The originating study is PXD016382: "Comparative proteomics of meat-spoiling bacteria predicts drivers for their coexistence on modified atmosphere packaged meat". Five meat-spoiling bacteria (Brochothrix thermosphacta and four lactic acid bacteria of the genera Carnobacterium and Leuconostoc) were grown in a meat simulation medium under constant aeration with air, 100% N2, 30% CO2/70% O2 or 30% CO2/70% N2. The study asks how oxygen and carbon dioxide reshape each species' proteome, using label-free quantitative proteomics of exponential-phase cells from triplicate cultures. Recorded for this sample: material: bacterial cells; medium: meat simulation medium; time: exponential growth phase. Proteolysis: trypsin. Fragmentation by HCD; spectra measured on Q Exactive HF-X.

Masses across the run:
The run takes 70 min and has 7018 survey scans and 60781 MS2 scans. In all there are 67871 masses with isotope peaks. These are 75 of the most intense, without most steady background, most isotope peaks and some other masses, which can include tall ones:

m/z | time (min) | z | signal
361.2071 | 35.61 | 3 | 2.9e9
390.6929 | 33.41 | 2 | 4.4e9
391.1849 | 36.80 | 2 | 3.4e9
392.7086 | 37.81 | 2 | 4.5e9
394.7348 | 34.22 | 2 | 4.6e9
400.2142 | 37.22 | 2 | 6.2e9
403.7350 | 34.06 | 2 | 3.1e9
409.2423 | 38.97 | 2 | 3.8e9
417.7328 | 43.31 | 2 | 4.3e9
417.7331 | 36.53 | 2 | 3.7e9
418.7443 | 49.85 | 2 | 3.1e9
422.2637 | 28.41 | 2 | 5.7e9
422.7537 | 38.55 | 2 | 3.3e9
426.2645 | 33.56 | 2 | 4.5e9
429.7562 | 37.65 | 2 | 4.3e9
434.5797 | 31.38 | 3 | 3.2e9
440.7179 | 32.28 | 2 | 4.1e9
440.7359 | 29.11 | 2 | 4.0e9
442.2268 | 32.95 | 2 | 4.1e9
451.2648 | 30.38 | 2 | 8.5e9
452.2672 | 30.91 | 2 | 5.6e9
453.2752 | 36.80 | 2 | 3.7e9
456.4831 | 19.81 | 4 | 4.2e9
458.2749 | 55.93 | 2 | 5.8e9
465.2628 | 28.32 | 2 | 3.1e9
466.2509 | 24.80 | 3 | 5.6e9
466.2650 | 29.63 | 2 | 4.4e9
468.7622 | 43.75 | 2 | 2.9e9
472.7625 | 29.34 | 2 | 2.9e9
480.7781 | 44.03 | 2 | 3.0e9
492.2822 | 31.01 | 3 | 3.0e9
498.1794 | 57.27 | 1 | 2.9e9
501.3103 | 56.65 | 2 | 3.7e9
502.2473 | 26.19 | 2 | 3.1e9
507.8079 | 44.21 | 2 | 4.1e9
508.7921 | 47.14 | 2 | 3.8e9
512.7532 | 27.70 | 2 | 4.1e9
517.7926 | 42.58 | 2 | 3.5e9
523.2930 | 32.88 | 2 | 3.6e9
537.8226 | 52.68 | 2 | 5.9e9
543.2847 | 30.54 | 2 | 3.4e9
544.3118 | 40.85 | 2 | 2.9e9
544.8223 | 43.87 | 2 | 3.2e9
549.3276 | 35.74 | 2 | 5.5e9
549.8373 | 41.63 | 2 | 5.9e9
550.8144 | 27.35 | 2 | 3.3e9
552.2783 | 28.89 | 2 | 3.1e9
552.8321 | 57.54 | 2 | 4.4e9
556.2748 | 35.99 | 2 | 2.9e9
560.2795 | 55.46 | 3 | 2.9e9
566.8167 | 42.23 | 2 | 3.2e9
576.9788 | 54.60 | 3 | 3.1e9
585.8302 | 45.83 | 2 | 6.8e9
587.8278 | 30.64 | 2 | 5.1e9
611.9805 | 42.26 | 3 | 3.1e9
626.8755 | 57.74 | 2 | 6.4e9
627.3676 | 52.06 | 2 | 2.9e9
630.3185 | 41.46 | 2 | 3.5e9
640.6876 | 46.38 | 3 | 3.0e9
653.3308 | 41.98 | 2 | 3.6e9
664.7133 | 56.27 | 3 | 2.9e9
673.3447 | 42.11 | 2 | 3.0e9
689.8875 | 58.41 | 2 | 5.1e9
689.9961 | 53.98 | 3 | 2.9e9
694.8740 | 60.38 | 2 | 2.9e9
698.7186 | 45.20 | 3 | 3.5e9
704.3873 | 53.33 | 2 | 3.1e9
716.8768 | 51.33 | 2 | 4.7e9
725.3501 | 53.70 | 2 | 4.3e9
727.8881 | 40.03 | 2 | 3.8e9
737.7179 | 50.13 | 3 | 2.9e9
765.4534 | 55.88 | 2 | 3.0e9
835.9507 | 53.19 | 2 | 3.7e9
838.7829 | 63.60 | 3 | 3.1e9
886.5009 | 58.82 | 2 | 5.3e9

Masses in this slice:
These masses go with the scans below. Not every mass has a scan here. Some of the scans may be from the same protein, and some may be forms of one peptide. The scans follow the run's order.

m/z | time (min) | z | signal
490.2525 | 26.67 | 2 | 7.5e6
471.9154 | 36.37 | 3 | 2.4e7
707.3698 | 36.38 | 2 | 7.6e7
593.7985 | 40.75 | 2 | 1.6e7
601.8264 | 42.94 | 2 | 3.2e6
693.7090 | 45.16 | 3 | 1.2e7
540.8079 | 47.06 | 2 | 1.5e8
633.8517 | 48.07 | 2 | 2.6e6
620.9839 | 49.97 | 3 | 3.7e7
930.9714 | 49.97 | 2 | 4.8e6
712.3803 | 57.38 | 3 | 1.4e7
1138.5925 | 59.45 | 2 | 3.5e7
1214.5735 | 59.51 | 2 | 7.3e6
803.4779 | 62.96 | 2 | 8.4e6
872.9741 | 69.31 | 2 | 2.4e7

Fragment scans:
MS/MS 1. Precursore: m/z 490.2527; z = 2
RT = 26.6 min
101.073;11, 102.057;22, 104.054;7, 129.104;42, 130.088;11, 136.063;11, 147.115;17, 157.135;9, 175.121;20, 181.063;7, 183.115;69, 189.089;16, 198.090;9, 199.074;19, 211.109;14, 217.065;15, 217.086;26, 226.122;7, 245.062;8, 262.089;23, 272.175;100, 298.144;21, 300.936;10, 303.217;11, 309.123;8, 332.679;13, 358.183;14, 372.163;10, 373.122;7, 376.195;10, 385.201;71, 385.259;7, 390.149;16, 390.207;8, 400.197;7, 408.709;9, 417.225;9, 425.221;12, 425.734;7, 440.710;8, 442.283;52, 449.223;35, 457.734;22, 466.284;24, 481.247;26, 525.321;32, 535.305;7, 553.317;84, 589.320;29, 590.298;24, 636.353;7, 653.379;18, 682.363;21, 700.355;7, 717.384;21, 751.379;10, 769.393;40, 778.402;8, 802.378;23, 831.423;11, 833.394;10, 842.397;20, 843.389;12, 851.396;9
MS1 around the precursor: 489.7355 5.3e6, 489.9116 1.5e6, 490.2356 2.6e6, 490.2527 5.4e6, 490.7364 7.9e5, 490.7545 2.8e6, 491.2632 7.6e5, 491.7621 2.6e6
Annotated peaks:
| m/z | ion |
|---|---|
| 147.115 | y1 |
| 303.217 | y2 |
| 466.284 | y3 |
| 553.317 | y4 |
| 682.363 | y5 |
| 769.393 | y6 |
| 385.201 | y6++ |
| 211.109 | b2 |
| 298.144 | b3 |
| 833.394 | b7 |
| 129.104 | y1-H2O |
| 130.088 | y1-NH3 |
| 535.305 | y4-H2O |
| 332.679 | y5-H2O++ |
| 751.379 | y6-H2O |
| 376.195 | y6-H2O++ |
| 425.734 | y7-H2O++ |
| 183.115 | a2 |
| 481.247 | precursor-H2O++ |
| 101.073 | immonium Q |
| 102.057 | immonium E |
Interpretation: (-17.03)-QVSESYRK
Probability correct: 99%
Protein: Isoleucine--tRNA ligase (ileS, A0AB35FYW9)

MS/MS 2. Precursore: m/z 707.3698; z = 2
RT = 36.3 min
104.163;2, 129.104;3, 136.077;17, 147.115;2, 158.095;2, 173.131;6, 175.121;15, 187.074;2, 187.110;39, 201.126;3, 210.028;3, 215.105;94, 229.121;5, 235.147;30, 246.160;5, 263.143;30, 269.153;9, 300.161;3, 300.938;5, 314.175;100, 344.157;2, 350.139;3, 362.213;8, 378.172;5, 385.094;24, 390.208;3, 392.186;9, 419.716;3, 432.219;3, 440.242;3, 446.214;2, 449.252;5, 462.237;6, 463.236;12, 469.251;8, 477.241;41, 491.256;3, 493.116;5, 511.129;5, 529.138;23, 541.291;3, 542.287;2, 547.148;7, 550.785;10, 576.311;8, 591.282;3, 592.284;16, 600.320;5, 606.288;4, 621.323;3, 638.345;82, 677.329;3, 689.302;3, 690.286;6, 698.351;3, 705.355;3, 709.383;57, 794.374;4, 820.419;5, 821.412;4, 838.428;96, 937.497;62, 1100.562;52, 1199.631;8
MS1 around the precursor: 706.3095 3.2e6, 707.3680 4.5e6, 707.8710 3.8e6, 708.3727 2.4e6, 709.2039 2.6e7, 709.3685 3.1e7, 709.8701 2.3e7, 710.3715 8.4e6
Annotated peaks:
| m/z | ion |
|---|---|
| 175.121 | y1 |
| 246.160 | y2 |
| 440.242 | y4 |
| 541.291 | y5 |
| 638.345 | y6 |
| 709.383 | y7 |
| 838.428 | y8 |
| 419.716 | y8++ |
| 937.497 | y9 |
| 469.251 | y9++ |
| 1100.562 | y10 |
| 550.785 | y10++ |
| 1199.631 | y11 |
| 600.320 | y11++ |
| 215.105 | b2 |
| 314.175 | b3 |
| 477.241 | b4 |
| 576.311 | b5 |
| 705.355 | b6 |
| 158.095 | y1-NH3 |
| 621.323 | y6-NH3 |
| 820.419 | y8-H2O |
| 187.110 | a2 |
| 201.126 | int VE-CO |
| 229.121 | int VE |
| 235.147 | int VY-CO |
| 263.143 | int VY |
| 300.161 | int VEA |
| 362.213 | int VVY |
| 392.186 | int YVE |
| 491.256 | int VYVE |
| 136.077 | immonium Y |
Interpretation: DVVYVEAPTGHAR
Probability correct: 99%
Protein: Isoleucine--tRNA ligase (ileS, A0AB35FYW9)

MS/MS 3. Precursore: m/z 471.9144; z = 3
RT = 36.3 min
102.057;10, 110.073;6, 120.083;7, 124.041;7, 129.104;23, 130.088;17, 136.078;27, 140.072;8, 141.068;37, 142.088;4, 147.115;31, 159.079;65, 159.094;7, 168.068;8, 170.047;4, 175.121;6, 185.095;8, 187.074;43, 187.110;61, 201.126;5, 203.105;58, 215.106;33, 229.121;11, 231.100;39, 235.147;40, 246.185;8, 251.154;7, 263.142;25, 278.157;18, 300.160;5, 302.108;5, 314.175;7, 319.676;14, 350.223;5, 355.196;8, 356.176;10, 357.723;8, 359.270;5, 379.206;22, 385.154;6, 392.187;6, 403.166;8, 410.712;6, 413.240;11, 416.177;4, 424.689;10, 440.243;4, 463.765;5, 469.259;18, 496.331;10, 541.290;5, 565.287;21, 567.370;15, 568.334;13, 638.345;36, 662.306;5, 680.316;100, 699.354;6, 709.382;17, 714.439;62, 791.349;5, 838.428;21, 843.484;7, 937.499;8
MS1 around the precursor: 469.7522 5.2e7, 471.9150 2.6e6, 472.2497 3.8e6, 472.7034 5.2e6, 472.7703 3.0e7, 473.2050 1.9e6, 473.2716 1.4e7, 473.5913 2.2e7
The same neutral mass as scan 2, in a different charge state and at about the same time. The peaks in common include scan 2's b3, y1, y4, y5, y6, y7, y8 and y9.
Annotated peaks:
| m/z | ion |
|---|---|
| 175.121 | y1 |
| 440.243 | y4 |
| 541.290 | y5 |
| 638.345 | y6 |
| 319.676 | y6++ |
| 709.382 | y7 |
| 355.196 | y7++ |
| 838.428 | y8 |
| 937.499 | y9 |
| 215.106 | b2 |
| 314.175 | b3 |
| 410.712 | y8-H2O++ |
| 187.110 | a2 |
| 300.160 | int VEA |
| 392.187 | int YVE |
| 102.057 | immonium E |
| 110.073 | immonium H |
| 136.078 | immonium Y |
Interpretation: DVVYVEAPTGHAR
Probability correct: 99%
Protein: Isoleucine--tRNA ligase (ileS, A0AB35FYW9)

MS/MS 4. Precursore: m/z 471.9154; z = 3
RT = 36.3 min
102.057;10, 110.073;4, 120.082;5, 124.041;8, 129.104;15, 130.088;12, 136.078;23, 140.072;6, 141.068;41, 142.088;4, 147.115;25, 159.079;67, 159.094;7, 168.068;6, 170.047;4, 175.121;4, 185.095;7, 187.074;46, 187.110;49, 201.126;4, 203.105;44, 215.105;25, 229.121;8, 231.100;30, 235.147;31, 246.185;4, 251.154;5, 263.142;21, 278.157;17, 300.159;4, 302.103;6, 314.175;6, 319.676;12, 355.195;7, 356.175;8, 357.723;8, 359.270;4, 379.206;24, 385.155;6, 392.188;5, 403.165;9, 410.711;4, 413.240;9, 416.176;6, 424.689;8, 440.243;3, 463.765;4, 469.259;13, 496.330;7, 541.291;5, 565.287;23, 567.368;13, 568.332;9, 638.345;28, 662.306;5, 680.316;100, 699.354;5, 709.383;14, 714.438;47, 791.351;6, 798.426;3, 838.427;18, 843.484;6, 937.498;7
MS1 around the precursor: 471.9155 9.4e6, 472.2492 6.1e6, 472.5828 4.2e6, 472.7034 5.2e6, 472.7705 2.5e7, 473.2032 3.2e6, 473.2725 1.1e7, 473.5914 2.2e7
Same neutral mass as scan 2, in a different charge state and at about the same time. Shared peaks include scan 2's b3, y1, y4, y5, y6, y7, y8 and y9.
Annotated peaks:
| m/z | ion |
|---|---|
| 175.121 | y1 |
| 440.243 | y4 |
| 541.291 | y5 |
| 638.345 | y6 |
| 319.676 | y6++ |
| 709.383 | y7 |
| 355.195 | y7++ |
| 838.427 | y8 |
| 937.498 | y9 |
| 215.105 | b2 |
| 314.175 | b3 |
| 410.711 | y8-H2O++ |
| 187.110 | a2 |
| 300.159 | int VEA |
| 392.188 | int YVE |
| 102.057 | immonium E |
| 110.073 | immonium H |
| 136.078 | immonium Y |
Interpretation: DVVYVEAPTGHAR
Probability correct: 99%
Protein: Isoleucine--tRNA ligase (ileS, A0AB35FYW9)

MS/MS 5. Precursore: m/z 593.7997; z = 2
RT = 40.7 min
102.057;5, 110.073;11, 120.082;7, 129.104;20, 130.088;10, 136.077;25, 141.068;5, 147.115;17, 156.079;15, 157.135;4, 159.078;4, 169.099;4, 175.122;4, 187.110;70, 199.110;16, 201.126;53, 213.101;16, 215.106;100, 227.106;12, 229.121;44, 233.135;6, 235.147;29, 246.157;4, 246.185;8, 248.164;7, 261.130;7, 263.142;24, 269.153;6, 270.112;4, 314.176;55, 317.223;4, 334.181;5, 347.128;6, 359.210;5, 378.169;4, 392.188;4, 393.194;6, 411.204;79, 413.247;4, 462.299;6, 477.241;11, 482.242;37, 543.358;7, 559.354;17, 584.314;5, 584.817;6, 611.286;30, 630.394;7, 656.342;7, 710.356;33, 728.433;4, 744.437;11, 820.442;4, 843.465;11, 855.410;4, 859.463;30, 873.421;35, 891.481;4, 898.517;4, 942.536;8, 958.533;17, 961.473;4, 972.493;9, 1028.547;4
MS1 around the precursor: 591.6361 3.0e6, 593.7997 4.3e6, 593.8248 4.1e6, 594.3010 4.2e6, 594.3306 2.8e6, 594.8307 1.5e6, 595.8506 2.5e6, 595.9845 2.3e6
Relative to scan 3, the neutral mass is about 227.14 Da lighter. Recurring here: scan 3's b2 and b3. Shifted by that mass: scan 3's y4 to 213.101 (y2 here), y6 to 411.204 (y4 here), y7 to 482.242 (y5 here), y8 to 611.286 (y6 here), y9 to 710.356 (y7 here).
Annotated peaks:
| m/z | ion |
|---|---|
| 156.079 | y1 |
| 213.101 | y2 |
| 411.204 | y4 |
| 482.242 | y5 |
| 611.286 | y6 |
| 710.356 | y7 |
| 873.421 | y8 |
| 972.493 | y9 |
| 215.106 | b2 |
| 314.176 | b3 |
| 477.241 | b4 |
| 393.194 | y4-H2O |
| 855.410 | y8-H2O |
| 187.110 | a2 |
| 141.068 | int TG-H2O |
| 159.078 | int TG |
| 169.099 | int AP |
| 199.110 | int PT |
| 201.126 | int VE-CO |
| 229.121 | int VE |
| 235.147 | int VY-CO |
| 263.142 | int VY |
| 392.188 | int YVE |
| 102.057 | immonium E |
| 110.073 | immonium H |
| 136.077 | immonium Y |
Interpretation: DVVYVEAPTGH
Probability correct: 99%
Protein: Isoleucine--tRNA ligase (ileS, A0AB35FYW9)

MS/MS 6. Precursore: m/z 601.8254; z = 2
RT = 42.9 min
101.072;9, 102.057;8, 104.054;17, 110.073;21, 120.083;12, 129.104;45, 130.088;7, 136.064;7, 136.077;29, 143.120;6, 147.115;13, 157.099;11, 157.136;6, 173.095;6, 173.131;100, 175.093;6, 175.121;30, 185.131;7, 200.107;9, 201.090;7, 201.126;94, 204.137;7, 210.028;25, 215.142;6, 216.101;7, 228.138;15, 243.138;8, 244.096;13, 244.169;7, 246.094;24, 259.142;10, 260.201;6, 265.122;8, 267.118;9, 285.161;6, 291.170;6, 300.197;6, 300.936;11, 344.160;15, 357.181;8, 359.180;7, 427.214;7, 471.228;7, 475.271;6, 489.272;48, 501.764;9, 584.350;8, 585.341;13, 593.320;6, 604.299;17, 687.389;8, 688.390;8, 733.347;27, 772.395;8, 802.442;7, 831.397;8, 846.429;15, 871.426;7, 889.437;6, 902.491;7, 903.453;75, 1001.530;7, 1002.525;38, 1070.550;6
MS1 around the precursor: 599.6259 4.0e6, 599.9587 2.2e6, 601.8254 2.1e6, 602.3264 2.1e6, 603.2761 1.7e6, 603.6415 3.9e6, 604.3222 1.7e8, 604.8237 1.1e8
Annotated peaks:
| m/z | ion |
|---|---|
| 147.115 | y1 |
| 204.137 | y2 |
| 291.170 | y3 |
| 489.272 | y5 |
| 604.299 | y6 |
| 733.347 | y7 |
| 846.429 | y8 |
| 903.453 | y9 |
| 1002.525 | y10 |
| 501.764 | y10++ |
| 201.126 | b2 |
| 300.197 | b3 |
| 129.104 | y1-H2O |
| 130.088 | y1-NH3 |
| 173.131 | a2 |
| 157.099 | int VG |
| 215.142 | int LE-CO |
| 243.138 | int LE |
| 102.057 | immonium E |
Interpretation: SLVGLEDPTSGK
Probability correct: 99%
Protein: ABC transporter ATP-binding protein (KII88_05075, A0AB35FZG5)

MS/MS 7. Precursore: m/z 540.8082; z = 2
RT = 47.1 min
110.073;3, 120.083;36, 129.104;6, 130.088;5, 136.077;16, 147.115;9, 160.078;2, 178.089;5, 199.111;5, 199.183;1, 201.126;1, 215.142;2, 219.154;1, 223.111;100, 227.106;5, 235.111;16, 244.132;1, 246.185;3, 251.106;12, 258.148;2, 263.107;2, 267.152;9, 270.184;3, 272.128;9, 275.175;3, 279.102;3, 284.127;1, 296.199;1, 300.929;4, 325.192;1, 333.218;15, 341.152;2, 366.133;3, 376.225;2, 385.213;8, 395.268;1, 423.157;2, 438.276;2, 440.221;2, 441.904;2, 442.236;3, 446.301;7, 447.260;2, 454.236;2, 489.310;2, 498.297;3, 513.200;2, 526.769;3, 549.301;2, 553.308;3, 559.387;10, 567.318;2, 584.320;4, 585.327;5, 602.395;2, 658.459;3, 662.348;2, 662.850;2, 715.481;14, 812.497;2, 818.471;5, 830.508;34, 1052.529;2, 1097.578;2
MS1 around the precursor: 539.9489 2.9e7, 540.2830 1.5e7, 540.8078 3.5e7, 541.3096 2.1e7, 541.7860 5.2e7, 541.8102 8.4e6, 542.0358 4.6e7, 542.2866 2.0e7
Annotated peaks:
| m/z | ion |
|---|---|
| 147.115 | y1 |
| 246.185 | y2 |
| 333.218 | y3 |
| 446.301 | y4 |
| 559.387 | y5 |
| 658.459 | y6 |
| 715.481 | y7 |
| 830.508 | y8 |
| 251.106 | b2 |
| 366.133 | b3 |
| 423.157 | b4 |
| 129.104 | y1-H2O |
| 130.088 | y1-NH3 |
| 812.497 | y8-H2O |
| 223.111 | a2 |
| 201.126 | int IS |
| 270.184 | int GVL |
| 272.128 | int DGV |
| 279.102 | int YD |
| 385.213 | int DGVL |
| 136.077 | immonium Y |
Interpretation: SYDGVLISVK
Probability correct: 99%
Protein: Isoleucine--tRNA ligase (ileS, A0AB35FYW9)
Probable second peptide in the scan: FFPEGNDLIHATGAK (3+), giving y3 275.175, y4 376.225, y5 447.260, y6 584.320

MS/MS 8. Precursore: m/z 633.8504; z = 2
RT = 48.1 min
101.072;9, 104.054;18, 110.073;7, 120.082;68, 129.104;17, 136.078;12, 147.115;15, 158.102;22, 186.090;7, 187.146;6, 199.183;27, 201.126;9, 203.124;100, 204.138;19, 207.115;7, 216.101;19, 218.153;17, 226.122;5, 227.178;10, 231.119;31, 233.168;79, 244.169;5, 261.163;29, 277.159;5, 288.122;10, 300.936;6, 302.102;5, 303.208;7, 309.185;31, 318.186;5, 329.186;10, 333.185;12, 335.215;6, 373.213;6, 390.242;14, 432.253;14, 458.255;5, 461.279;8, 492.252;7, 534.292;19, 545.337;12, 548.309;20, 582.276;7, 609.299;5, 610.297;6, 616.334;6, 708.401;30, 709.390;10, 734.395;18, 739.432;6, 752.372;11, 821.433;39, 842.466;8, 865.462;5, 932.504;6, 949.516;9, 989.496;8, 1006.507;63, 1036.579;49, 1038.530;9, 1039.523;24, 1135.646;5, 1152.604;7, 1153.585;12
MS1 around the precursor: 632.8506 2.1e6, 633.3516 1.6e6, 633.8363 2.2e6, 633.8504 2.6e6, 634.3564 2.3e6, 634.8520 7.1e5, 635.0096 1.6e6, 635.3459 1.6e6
Annotated peaks:
| m/z | ion |
|---|---|
| 147.115 | y1 |
| 218.153 | y2 |
| 432.253 | y4 |
| 545.337 | y5 |
| 708.401 | y6 |
| 1036.579 | y9 |
| 1135.646 | y10 |
| 231.119 | b2 |
| 129.104 | y1-H2O |
| 201.126 | y2-NH3 |
| 203.124 | a2 |
| 329.186 | int SQL |
| 390.242 | int LYI |
| 492.252 | int SQLY |
| 101.072 | immonium Q |
| 104.054 | immonium M |
| 136.078 | immonium Y |
Interpretation: MVSQLYIVDAK
Probability correct: 99%
Protein: Isoleucine--tRNA ligase (ileS, A0AB35FYW9)

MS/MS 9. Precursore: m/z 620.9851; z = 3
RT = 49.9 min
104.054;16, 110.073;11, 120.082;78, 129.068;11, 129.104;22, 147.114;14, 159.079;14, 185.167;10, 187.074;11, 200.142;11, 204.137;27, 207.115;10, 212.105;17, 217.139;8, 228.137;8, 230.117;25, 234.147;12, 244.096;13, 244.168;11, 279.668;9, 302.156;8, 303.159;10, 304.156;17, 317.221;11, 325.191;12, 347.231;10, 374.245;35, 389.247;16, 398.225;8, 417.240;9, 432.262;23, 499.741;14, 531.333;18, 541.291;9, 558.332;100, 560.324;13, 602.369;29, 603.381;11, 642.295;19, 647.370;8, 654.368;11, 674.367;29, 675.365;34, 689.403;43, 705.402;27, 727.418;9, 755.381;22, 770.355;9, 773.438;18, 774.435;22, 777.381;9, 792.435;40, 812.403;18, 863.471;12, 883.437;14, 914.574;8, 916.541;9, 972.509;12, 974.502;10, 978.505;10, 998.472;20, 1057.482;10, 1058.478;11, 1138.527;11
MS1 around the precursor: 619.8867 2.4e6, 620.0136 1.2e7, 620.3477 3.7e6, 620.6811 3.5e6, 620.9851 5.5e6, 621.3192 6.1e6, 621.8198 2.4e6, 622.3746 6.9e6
Annotated peaks:
| m/z | ion |
|---|---|
| 147.114 | y1 |
| 234.147 | y2 |
| 347.231 | y3 |
| 558.332 | y5 |
| 279.668 | y5++ |
| 705.402 | y6 |
| 792.435 | y7 |
| 863.471 | y8 |
| 978.505 | y9 |
| 398.225 | b3 |
| 642.295 | b5 |
| 755.381 | b6 |
| 812.403 | b7 |
| 883.437 | b8 |
| 998.472 | b9 |
| 499.741 | b9++ |
| 129.104 | y1-H2O |
| 1138.527 | b11-H2O |
| 129.068 | int GA |
| 159.079 | int AS |
| 187.074 | int AD |
| 200.142 | int NL-CO |
| 212.105 | int PN |
| 228.137 | int NL |
| 244.096 | int GAD |
| 325.191 | int PNL |
| 110.073 | immonium H |
| 120.082 | immonium F |
Interpretation: LFHEDIGADASFPNLSK
Probability correct: 99%
Protein: Isoleucine--tRNA ligase (ileS, A0AB35FYW9)

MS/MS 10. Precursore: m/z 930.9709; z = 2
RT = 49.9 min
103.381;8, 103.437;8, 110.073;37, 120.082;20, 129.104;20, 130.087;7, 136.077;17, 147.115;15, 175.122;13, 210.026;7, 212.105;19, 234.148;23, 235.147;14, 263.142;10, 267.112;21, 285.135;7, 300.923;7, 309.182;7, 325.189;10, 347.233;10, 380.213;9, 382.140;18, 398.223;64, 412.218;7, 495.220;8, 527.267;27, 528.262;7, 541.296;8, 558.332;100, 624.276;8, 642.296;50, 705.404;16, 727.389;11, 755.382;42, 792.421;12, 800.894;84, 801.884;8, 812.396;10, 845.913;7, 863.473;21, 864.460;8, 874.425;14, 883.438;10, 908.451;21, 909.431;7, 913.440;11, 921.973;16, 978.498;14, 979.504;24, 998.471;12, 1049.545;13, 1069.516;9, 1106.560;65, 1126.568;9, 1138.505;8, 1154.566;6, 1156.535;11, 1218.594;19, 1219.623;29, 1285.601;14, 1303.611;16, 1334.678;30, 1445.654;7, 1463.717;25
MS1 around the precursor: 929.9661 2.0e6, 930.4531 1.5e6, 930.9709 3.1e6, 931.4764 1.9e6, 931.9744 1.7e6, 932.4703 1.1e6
Same neutral mass as scan 9, in a different charge state and at about the same time. Recurring here: that scan's b9, y1, y2, y3, y5, y6, y8 and y9.
Annotated peaks:
| m/z | ion |
|---|---|
| 147.115 | y1 |
| 234.148 | y2 |
| 347.233 | y3 |
| 558.332 | y5 |
| 705.404 | y6 |
| 863.473 | y8 |
| 978.498 | y9 |
| 1049.545 | y10 |
| 1106.560 | y11 |
| 1334.678 | y13 |
| 1463.717 | y14 |
| 800.894 | y15++ |
| 874.425 | y16++ |
| 398.223 | b3 |
| 527.267 | b4 |
| 642.296 | b5 |
| 755.382 | b6 |
| 812.396 | b7 |
| 883.438 | b8 |
| 998.471 | b9 |
| 1069.516 | b10 |
| 1156.535 | b11 |
| 1303.611 | b12 |
| 129.104 | y1-H2O |
| 130.087 | y1-NH3 |
| 380.213 | b3-H2O |
| 1285.601 | b12-H2O |
| 727.389 | a6 |
| 921.973 | precursor-H2O++ |
| 212.105 | int PN |
| 267.112 | int HE |
| 325.189 | int PNL |
| 382.140 | int HED |
| 110.073 | immonium H |
| 120.082 | immonium F |
Interpretation: LFHEDIGADASFPNLSK
Probability correct: 99%
Protein: Isoleucine--tRNA ligase (ileS, A0AB35FYW9)

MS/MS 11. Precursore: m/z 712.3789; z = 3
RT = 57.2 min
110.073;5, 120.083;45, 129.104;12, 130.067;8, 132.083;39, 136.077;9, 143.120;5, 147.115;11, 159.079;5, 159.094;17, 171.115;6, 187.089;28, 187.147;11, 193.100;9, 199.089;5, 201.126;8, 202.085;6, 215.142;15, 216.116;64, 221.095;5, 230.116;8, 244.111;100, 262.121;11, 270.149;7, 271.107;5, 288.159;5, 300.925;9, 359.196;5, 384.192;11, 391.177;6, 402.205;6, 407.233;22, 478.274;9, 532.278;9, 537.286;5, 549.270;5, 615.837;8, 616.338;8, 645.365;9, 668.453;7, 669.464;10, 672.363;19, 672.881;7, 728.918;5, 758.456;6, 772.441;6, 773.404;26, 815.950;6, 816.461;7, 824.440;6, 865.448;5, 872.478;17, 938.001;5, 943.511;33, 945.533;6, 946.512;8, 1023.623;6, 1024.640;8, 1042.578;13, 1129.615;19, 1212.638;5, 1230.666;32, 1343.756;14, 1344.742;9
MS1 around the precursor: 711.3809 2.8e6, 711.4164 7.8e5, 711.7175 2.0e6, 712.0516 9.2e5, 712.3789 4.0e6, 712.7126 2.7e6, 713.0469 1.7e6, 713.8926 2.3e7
Annotated peaks:
| m/z | ion |
|---|---|
| 147.115 | y1 |
| 407.233 | y3 |
| 478.274 | y4 |
| 672.363 | y6 |
| 773.404 | y7 |
| 872.478 | y8 |
| 943.511 | y9 |
| 1042.578 | y10 |
| 1129.615 | y11 |
| 1230.666 | y12 |
| 615.837 | y12++ |
| 1343.756 | y13 |
| 728.918 | y14++ |
| 772.441 | y15++ |
| 815.950 | y16++ |
| 946.512 | y18++ |
| 244.111 | b2 |
| 391.177 | b3 |
| 129.104 | y1-H2O |
| 1212.638 | y12-H2O |
| 938.001 | y18-NH3++ |
| 216.116 | a2 |
| 143.120 | int VA-CO |
| 159.079 | int TG |
| 171.115 | int VA |
| 187.147 | int IT-CO |
| 201.126 | int SL |
| 202.085 | int NS |
| 215.142 | int IT |
| 262.121 | int FN |
| 270.149 | int SSL-H2O |
| 288.159 | int SSL |
| 359.196 | int TSVA |
| 402.205 | int NSSL |
| 110.073 | immonium H |
| 120.083 | immonium F |
| 136.077 | immonium Y |
| 159.094 | immonium W |
| 616.338 | y12++ iso1 |
Interpretation: GWFNSSLITSVAVTGHAPYK
Probability correct: 99%
Protein: Isoleucine--tRNA ligase (ileS, A0AB35FYW9)

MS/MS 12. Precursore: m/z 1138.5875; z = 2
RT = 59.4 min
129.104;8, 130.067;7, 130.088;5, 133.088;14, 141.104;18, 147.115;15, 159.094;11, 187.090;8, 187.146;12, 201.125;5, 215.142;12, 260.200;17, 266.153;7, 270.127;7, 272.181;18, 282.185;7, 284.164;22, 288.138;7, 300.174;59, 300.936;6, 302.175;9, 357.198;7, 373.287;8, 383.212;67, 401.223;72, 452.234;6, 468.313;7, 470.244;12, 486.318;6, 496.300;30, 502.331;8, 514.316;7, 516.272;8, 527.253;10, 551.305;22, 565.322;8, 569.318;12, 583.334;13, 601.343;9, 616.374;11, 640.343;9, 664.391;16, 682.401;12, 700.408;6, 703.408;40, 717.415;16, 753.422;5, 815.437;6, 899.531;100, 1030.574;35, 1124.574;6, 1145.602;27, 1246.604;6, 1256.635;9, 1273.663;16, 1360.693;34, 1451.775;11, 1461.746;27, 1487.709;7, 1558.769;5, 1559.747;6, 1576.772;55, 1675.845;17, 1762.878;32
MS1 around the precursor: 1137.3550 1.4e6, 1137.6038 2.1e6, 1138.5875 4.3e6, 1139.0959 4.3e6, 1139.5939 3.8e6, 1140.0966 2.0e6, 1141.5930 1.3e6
Annotated peaks:
| m/z | ion |
|---|---|
| 147.115 | y1 |
| 260.200 | y2 |
| 373.287 | y3 |
| 502.331 | y4 |
| 616.374 | y5 |
| 703.408 | y6 |
| 899.531 | y8 |
| 1030.574 | y9 |
| 1145.602 | y10 |
| 1273.663 | y11 |
| 1360.693 | y12 |
| 1461.746 | y13 |
| 1576.772 | y14 |
| 1675.845 | y15 |
| 1762.878 | y16 |
| 300.174 | b2 |
| 401.223 | b3 |
| 601.343 | b5 |
| 700.408 | b6 |
| 815.437 | b7 |
| 1246.604 | b11 |
| 129.104 | y1-H2O |
| 130.088 | y1-NH3 |
| 1256.635 | y11-NH3 |
| 1558.769 | y14-H2O |
| 1559.747 | y14-NH3 |
| 383.212 | b3-H2O |
| 496.300 | b4-H2O |
| 583.334 | b5-H2O |
| 682.401 | b6-H2O |
| 272.181 | a2 |
| 187.146 | int TI-CO |
| 201.125 | int IS |
| 215.142 | int TI |
| 266.153 | int PVS-H2O |
| 270.127 | int WT-H2O |
| 284.164 | int PVS |
| 288.138 | int WT |
| 302.175 | int TIS |
| 527.253 | int PVSNE |
| 640.343 | int PVSNEI |
| 159.094 | immonium W |
Interpretation: LWTISVDTSQDMPVSNEILK
Probability correct: 99%
Protein: Isoleucine--tRNA ligase (ileS, A0AB35FYW9)

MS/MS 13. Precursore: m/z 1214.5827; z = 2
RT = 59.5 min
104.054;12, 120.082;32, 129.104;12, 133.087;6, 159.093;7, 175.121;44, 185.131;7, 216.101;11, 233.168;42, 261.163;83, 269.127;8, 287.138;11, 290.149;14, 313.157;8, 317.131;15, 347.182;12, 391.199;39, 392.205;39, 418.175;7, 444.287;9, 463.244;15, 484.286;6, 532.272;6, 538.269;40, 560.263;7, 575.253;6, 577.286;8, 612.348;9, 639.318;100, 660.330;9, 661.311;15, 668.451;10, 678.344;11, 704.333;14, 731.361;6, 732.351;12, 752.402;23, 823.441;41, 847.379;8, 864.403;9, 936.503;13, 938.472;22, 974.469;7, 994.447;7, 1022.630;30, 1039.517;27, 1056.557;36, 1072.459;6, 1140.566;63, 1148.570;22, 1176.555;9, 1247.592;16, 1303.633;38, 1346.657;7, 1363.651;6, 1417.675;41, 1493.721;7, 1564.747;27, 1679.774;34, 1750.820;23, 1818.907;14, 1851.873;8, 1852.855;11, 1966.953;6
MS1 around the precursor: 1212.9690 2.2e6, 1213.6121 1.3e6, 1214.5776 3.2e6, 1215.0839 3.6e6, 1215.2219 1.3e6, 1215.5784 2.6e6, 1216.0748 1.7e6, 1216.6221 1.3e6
Annotated peaks:
| m/z | ion |
|---|---|
| 175.121 | y1 |
| 290.149 | y2 |
| 391.199 | y3 |
| 538.269 | y4 |
| 639.318 | y5 |
| 752.402 | y6 |
| 823.441 | y7 |
| 938.472 | y8 |
| 1039.517 | y9 |
| 1140.566 | y10 |
| 1303.633 | y11 |
| 1417.675 | y12 |
| 1564.747 | y13 |
| 1679.774 | y14 |
| 1750.820 | y15 |
| 1851.873 | y16 |
| 261.163 | b2 |
| 392.205 | b3 |
| 463.244 | b4 |
| 577.286 | b5 |
| 864.403 | b8 |
| 560.263 | b5-NH3 |
| 660.330 | b6-H2O |
| 661.311 | b6-NH3 |
| 731.361 | b7-H2O |
| 732.351 | b7-NH3 |
| 847.379 | b8-NH3 |
| 994.447 | b9-NH3 |
| 233.168 | a2 |
| 185.131 | int AI |
| 216.101 | int NT |
| 269.127 | int ANT-H2O |
| 287.138 | int ANT |
| 317.131 | int MAN |
| 104.054 | immonium M |
| 120.082 | immonium F |
Interpretation: FLMANTADFNYTTDAITFTDR
Probability correct: 90%
Protein: Isoleucine--tRNA ligase (ileS, A0AB35FYW9)

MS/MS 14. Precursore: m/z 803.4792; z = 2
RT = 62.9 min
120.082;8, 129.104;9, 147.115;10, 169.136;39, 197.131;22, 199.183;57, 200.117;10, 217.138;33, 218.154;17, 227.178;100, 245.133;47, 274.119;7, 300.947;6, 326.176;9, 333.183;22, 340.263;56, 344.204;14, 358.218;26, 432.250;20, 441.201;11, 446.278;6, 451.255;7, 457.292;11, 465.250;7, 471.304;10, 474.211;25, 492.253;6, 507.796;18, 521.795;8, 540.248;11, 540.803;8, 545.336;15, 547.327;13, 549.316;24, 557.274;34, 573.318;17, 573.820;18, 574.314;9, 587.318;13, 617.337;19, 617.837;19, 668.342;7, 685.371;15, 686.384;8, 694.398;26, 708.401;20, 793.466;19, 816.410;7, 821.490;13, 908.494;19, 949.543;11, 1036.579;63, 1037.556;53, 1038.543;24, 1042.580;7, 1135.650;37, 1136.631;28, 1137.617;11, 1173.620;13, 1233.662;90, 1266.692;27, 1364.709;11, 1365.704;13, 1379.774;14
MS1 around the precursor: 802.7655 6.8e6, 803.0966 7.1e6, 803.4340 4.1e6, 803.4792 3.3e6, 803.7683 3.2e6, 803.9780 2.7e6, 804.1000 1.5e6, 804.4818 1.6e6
Compared with scan 8, this peptide measures about 339.26 Da heavier. The peaks in common include that scan's y1, y2, y4, y5, y6, y9 and y10.
Annotated peaks:
| m/z | ion |
|---|---|
| 147.115 | y1 |
| 218.154 | y2 |
| 333.183 | y3 |
| 432.250 | y4 |
| 545.336 | y5 |
| 708.401 | y6 |
| 821.490 | y7 |
| 949.543 | y8 |
| 1036.579 | y9 |
| 1135.650 | y10 |
| 1266.692 | y11 |
| 1379.774 | y12 |
| 227.178 | b2 |
| 340.263 | b3 |
| 471.304 | b4 |
| 129.104 | y1-H2O |
| 199.183 | a2 |
| 344.204 | int LMV |
| 358.218 | int LLM |
| 457.292 | int LLMV |
| 492.253 | int SQLY |
Interpretation: LLLMVSQLYIVDAK
Probability correct: 99%
Protein: Isoleucine--tRNA ligase (ileS, A0AB35FYW9)

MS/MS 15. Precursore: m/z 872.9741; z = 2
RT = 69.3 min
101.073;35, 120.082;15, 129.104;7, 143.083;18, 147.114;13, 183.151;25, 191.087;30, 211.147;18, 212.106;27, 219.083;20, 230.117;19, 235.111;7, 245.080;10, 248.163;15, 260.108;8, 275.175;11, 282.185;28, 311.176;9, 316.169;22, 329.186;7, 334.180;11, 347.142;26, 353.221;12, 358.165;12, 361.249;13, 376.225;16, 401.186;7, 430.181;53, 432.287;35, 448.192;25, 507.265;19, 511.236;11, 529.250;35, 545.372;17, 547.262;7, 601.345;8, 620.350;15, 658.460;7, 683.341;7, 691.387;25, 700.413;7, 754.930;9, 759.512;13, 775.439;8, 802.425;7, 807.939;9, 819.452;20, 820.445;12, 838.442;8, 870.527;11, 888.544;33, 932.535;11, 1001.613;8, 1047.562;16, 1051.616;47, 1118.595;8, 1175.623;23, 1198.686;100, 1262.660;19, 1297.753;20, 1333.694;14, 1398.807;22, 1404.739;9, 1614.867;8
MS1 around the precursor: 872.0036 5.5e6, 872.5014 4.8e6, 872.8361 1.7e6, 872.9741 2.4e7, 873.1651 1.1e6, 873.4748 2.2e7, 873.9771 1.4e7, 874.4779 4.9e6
Annotated peaks:
| m/z | ion |
|---|---|
| 147.114 | y1 |
| 248.163 | y2 |
| 361.249 | y3 |
| 432.287 | y4 |
| 545.372 | y5 |
| 658.460 | y6 |
| 759.512 | y7 |
| 888.544 | y8 |
| 1051.616 | y9 |
| 1198.686 | y10 |
| 1297.753 | y11 |
| 1398.807 | y12 |
| 219.083 | b2 |
| 347.142 | b3 |
| 448.192 | b4 |
| 547.262 | b5 |
| 129.104 | y1-H2O |
| 691.387 | y12-NH3++ |
| 754.930 | y13-H2O++ |
| 820.445 | y14-H2O++ |
| 430.181 | b4-H2O |
| 529.250 | b5-H2O |
| 191.087 | a2 |
| 212.106 | int QT-H2O |
| 230.117 | int QT |
| 260.108 | int MQ |
| 311.176 | int QTV-H2O |
| 329.186 | int QTV |
| 101.073 | immonium Q |
| 120.082 | immonium F |
Interpretation: SMQTVFYETLIALTK
Probability correct: 99%
Protein: Isoleucine--tRNA ligase (ileS, A0AB35FYW9)
Probable second peptide in the scan: FSVLTAVGLLPIAASGADIQALMTGAK (3+), giving b2 235.111, y3 275.175, b3 334.180, y4 376.225, y5 507.265, y6 620.350, b8 775.439, y8 819.452, y9 932.535, b10 1001.613, y10 1047.562, y11 1118.595, y12 1175.623, y13 1262.660, y14 1333.694, y15 1404.739, y17 1614.867

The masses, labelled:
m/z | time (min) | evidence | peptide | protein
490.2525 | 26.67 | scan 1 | (-17.03)-QVSESYRK | ileS
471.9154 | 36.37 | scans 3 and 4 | DVVYVEAPTGHAR | ileS
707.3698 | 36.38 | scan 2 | DVVYVEAPTGHAR | ileS
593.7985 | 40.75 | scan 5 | DVVYVEAPTGH | ileS
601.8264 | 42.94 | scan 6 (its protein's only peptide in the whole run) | SLVGLEDPTSGK | ABC transporter ATP-binding protein (A0AB35FZG5) (rests on one peptide)
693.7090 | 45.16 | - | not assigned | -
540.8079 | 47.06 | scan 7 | SYDGVLISVK | ileS
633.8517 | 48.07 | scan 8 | MVSQLYIVDAK | ileS
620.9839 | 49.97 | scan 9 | LFHEDIGADASFPNLSK | ileS
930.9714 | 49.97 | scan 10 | LFHEDIGADASFPNLSK | ileS
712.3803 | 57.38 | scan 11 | GWFNSSLITSVAVTGHAPYK | ileS
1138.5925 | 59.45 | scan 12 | LWTISVDTSQDMPVSNEILK | ileS
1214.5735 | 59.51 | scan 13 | FLMANTADFNYTTDAITFTDR | ileS
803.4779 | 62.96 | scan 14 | LLLMVSQLYIVDAK | ileS
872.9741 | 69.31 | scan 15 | SMQTVFYETLIALTK | ileS

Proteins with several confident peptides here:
- Scans 1, 2, 3, 4, 5, 7, 8, 9, 10, 11, 12, 13, 14 and 15: 11 peptides of Isoleucine--tRNA ligase (ileS, A0AB35FYW9). These scans cover residues 563-582, 622-649, 656-676, 728-740, 742-756, 854-867, 874-883 and 895-911 of its 930 residues.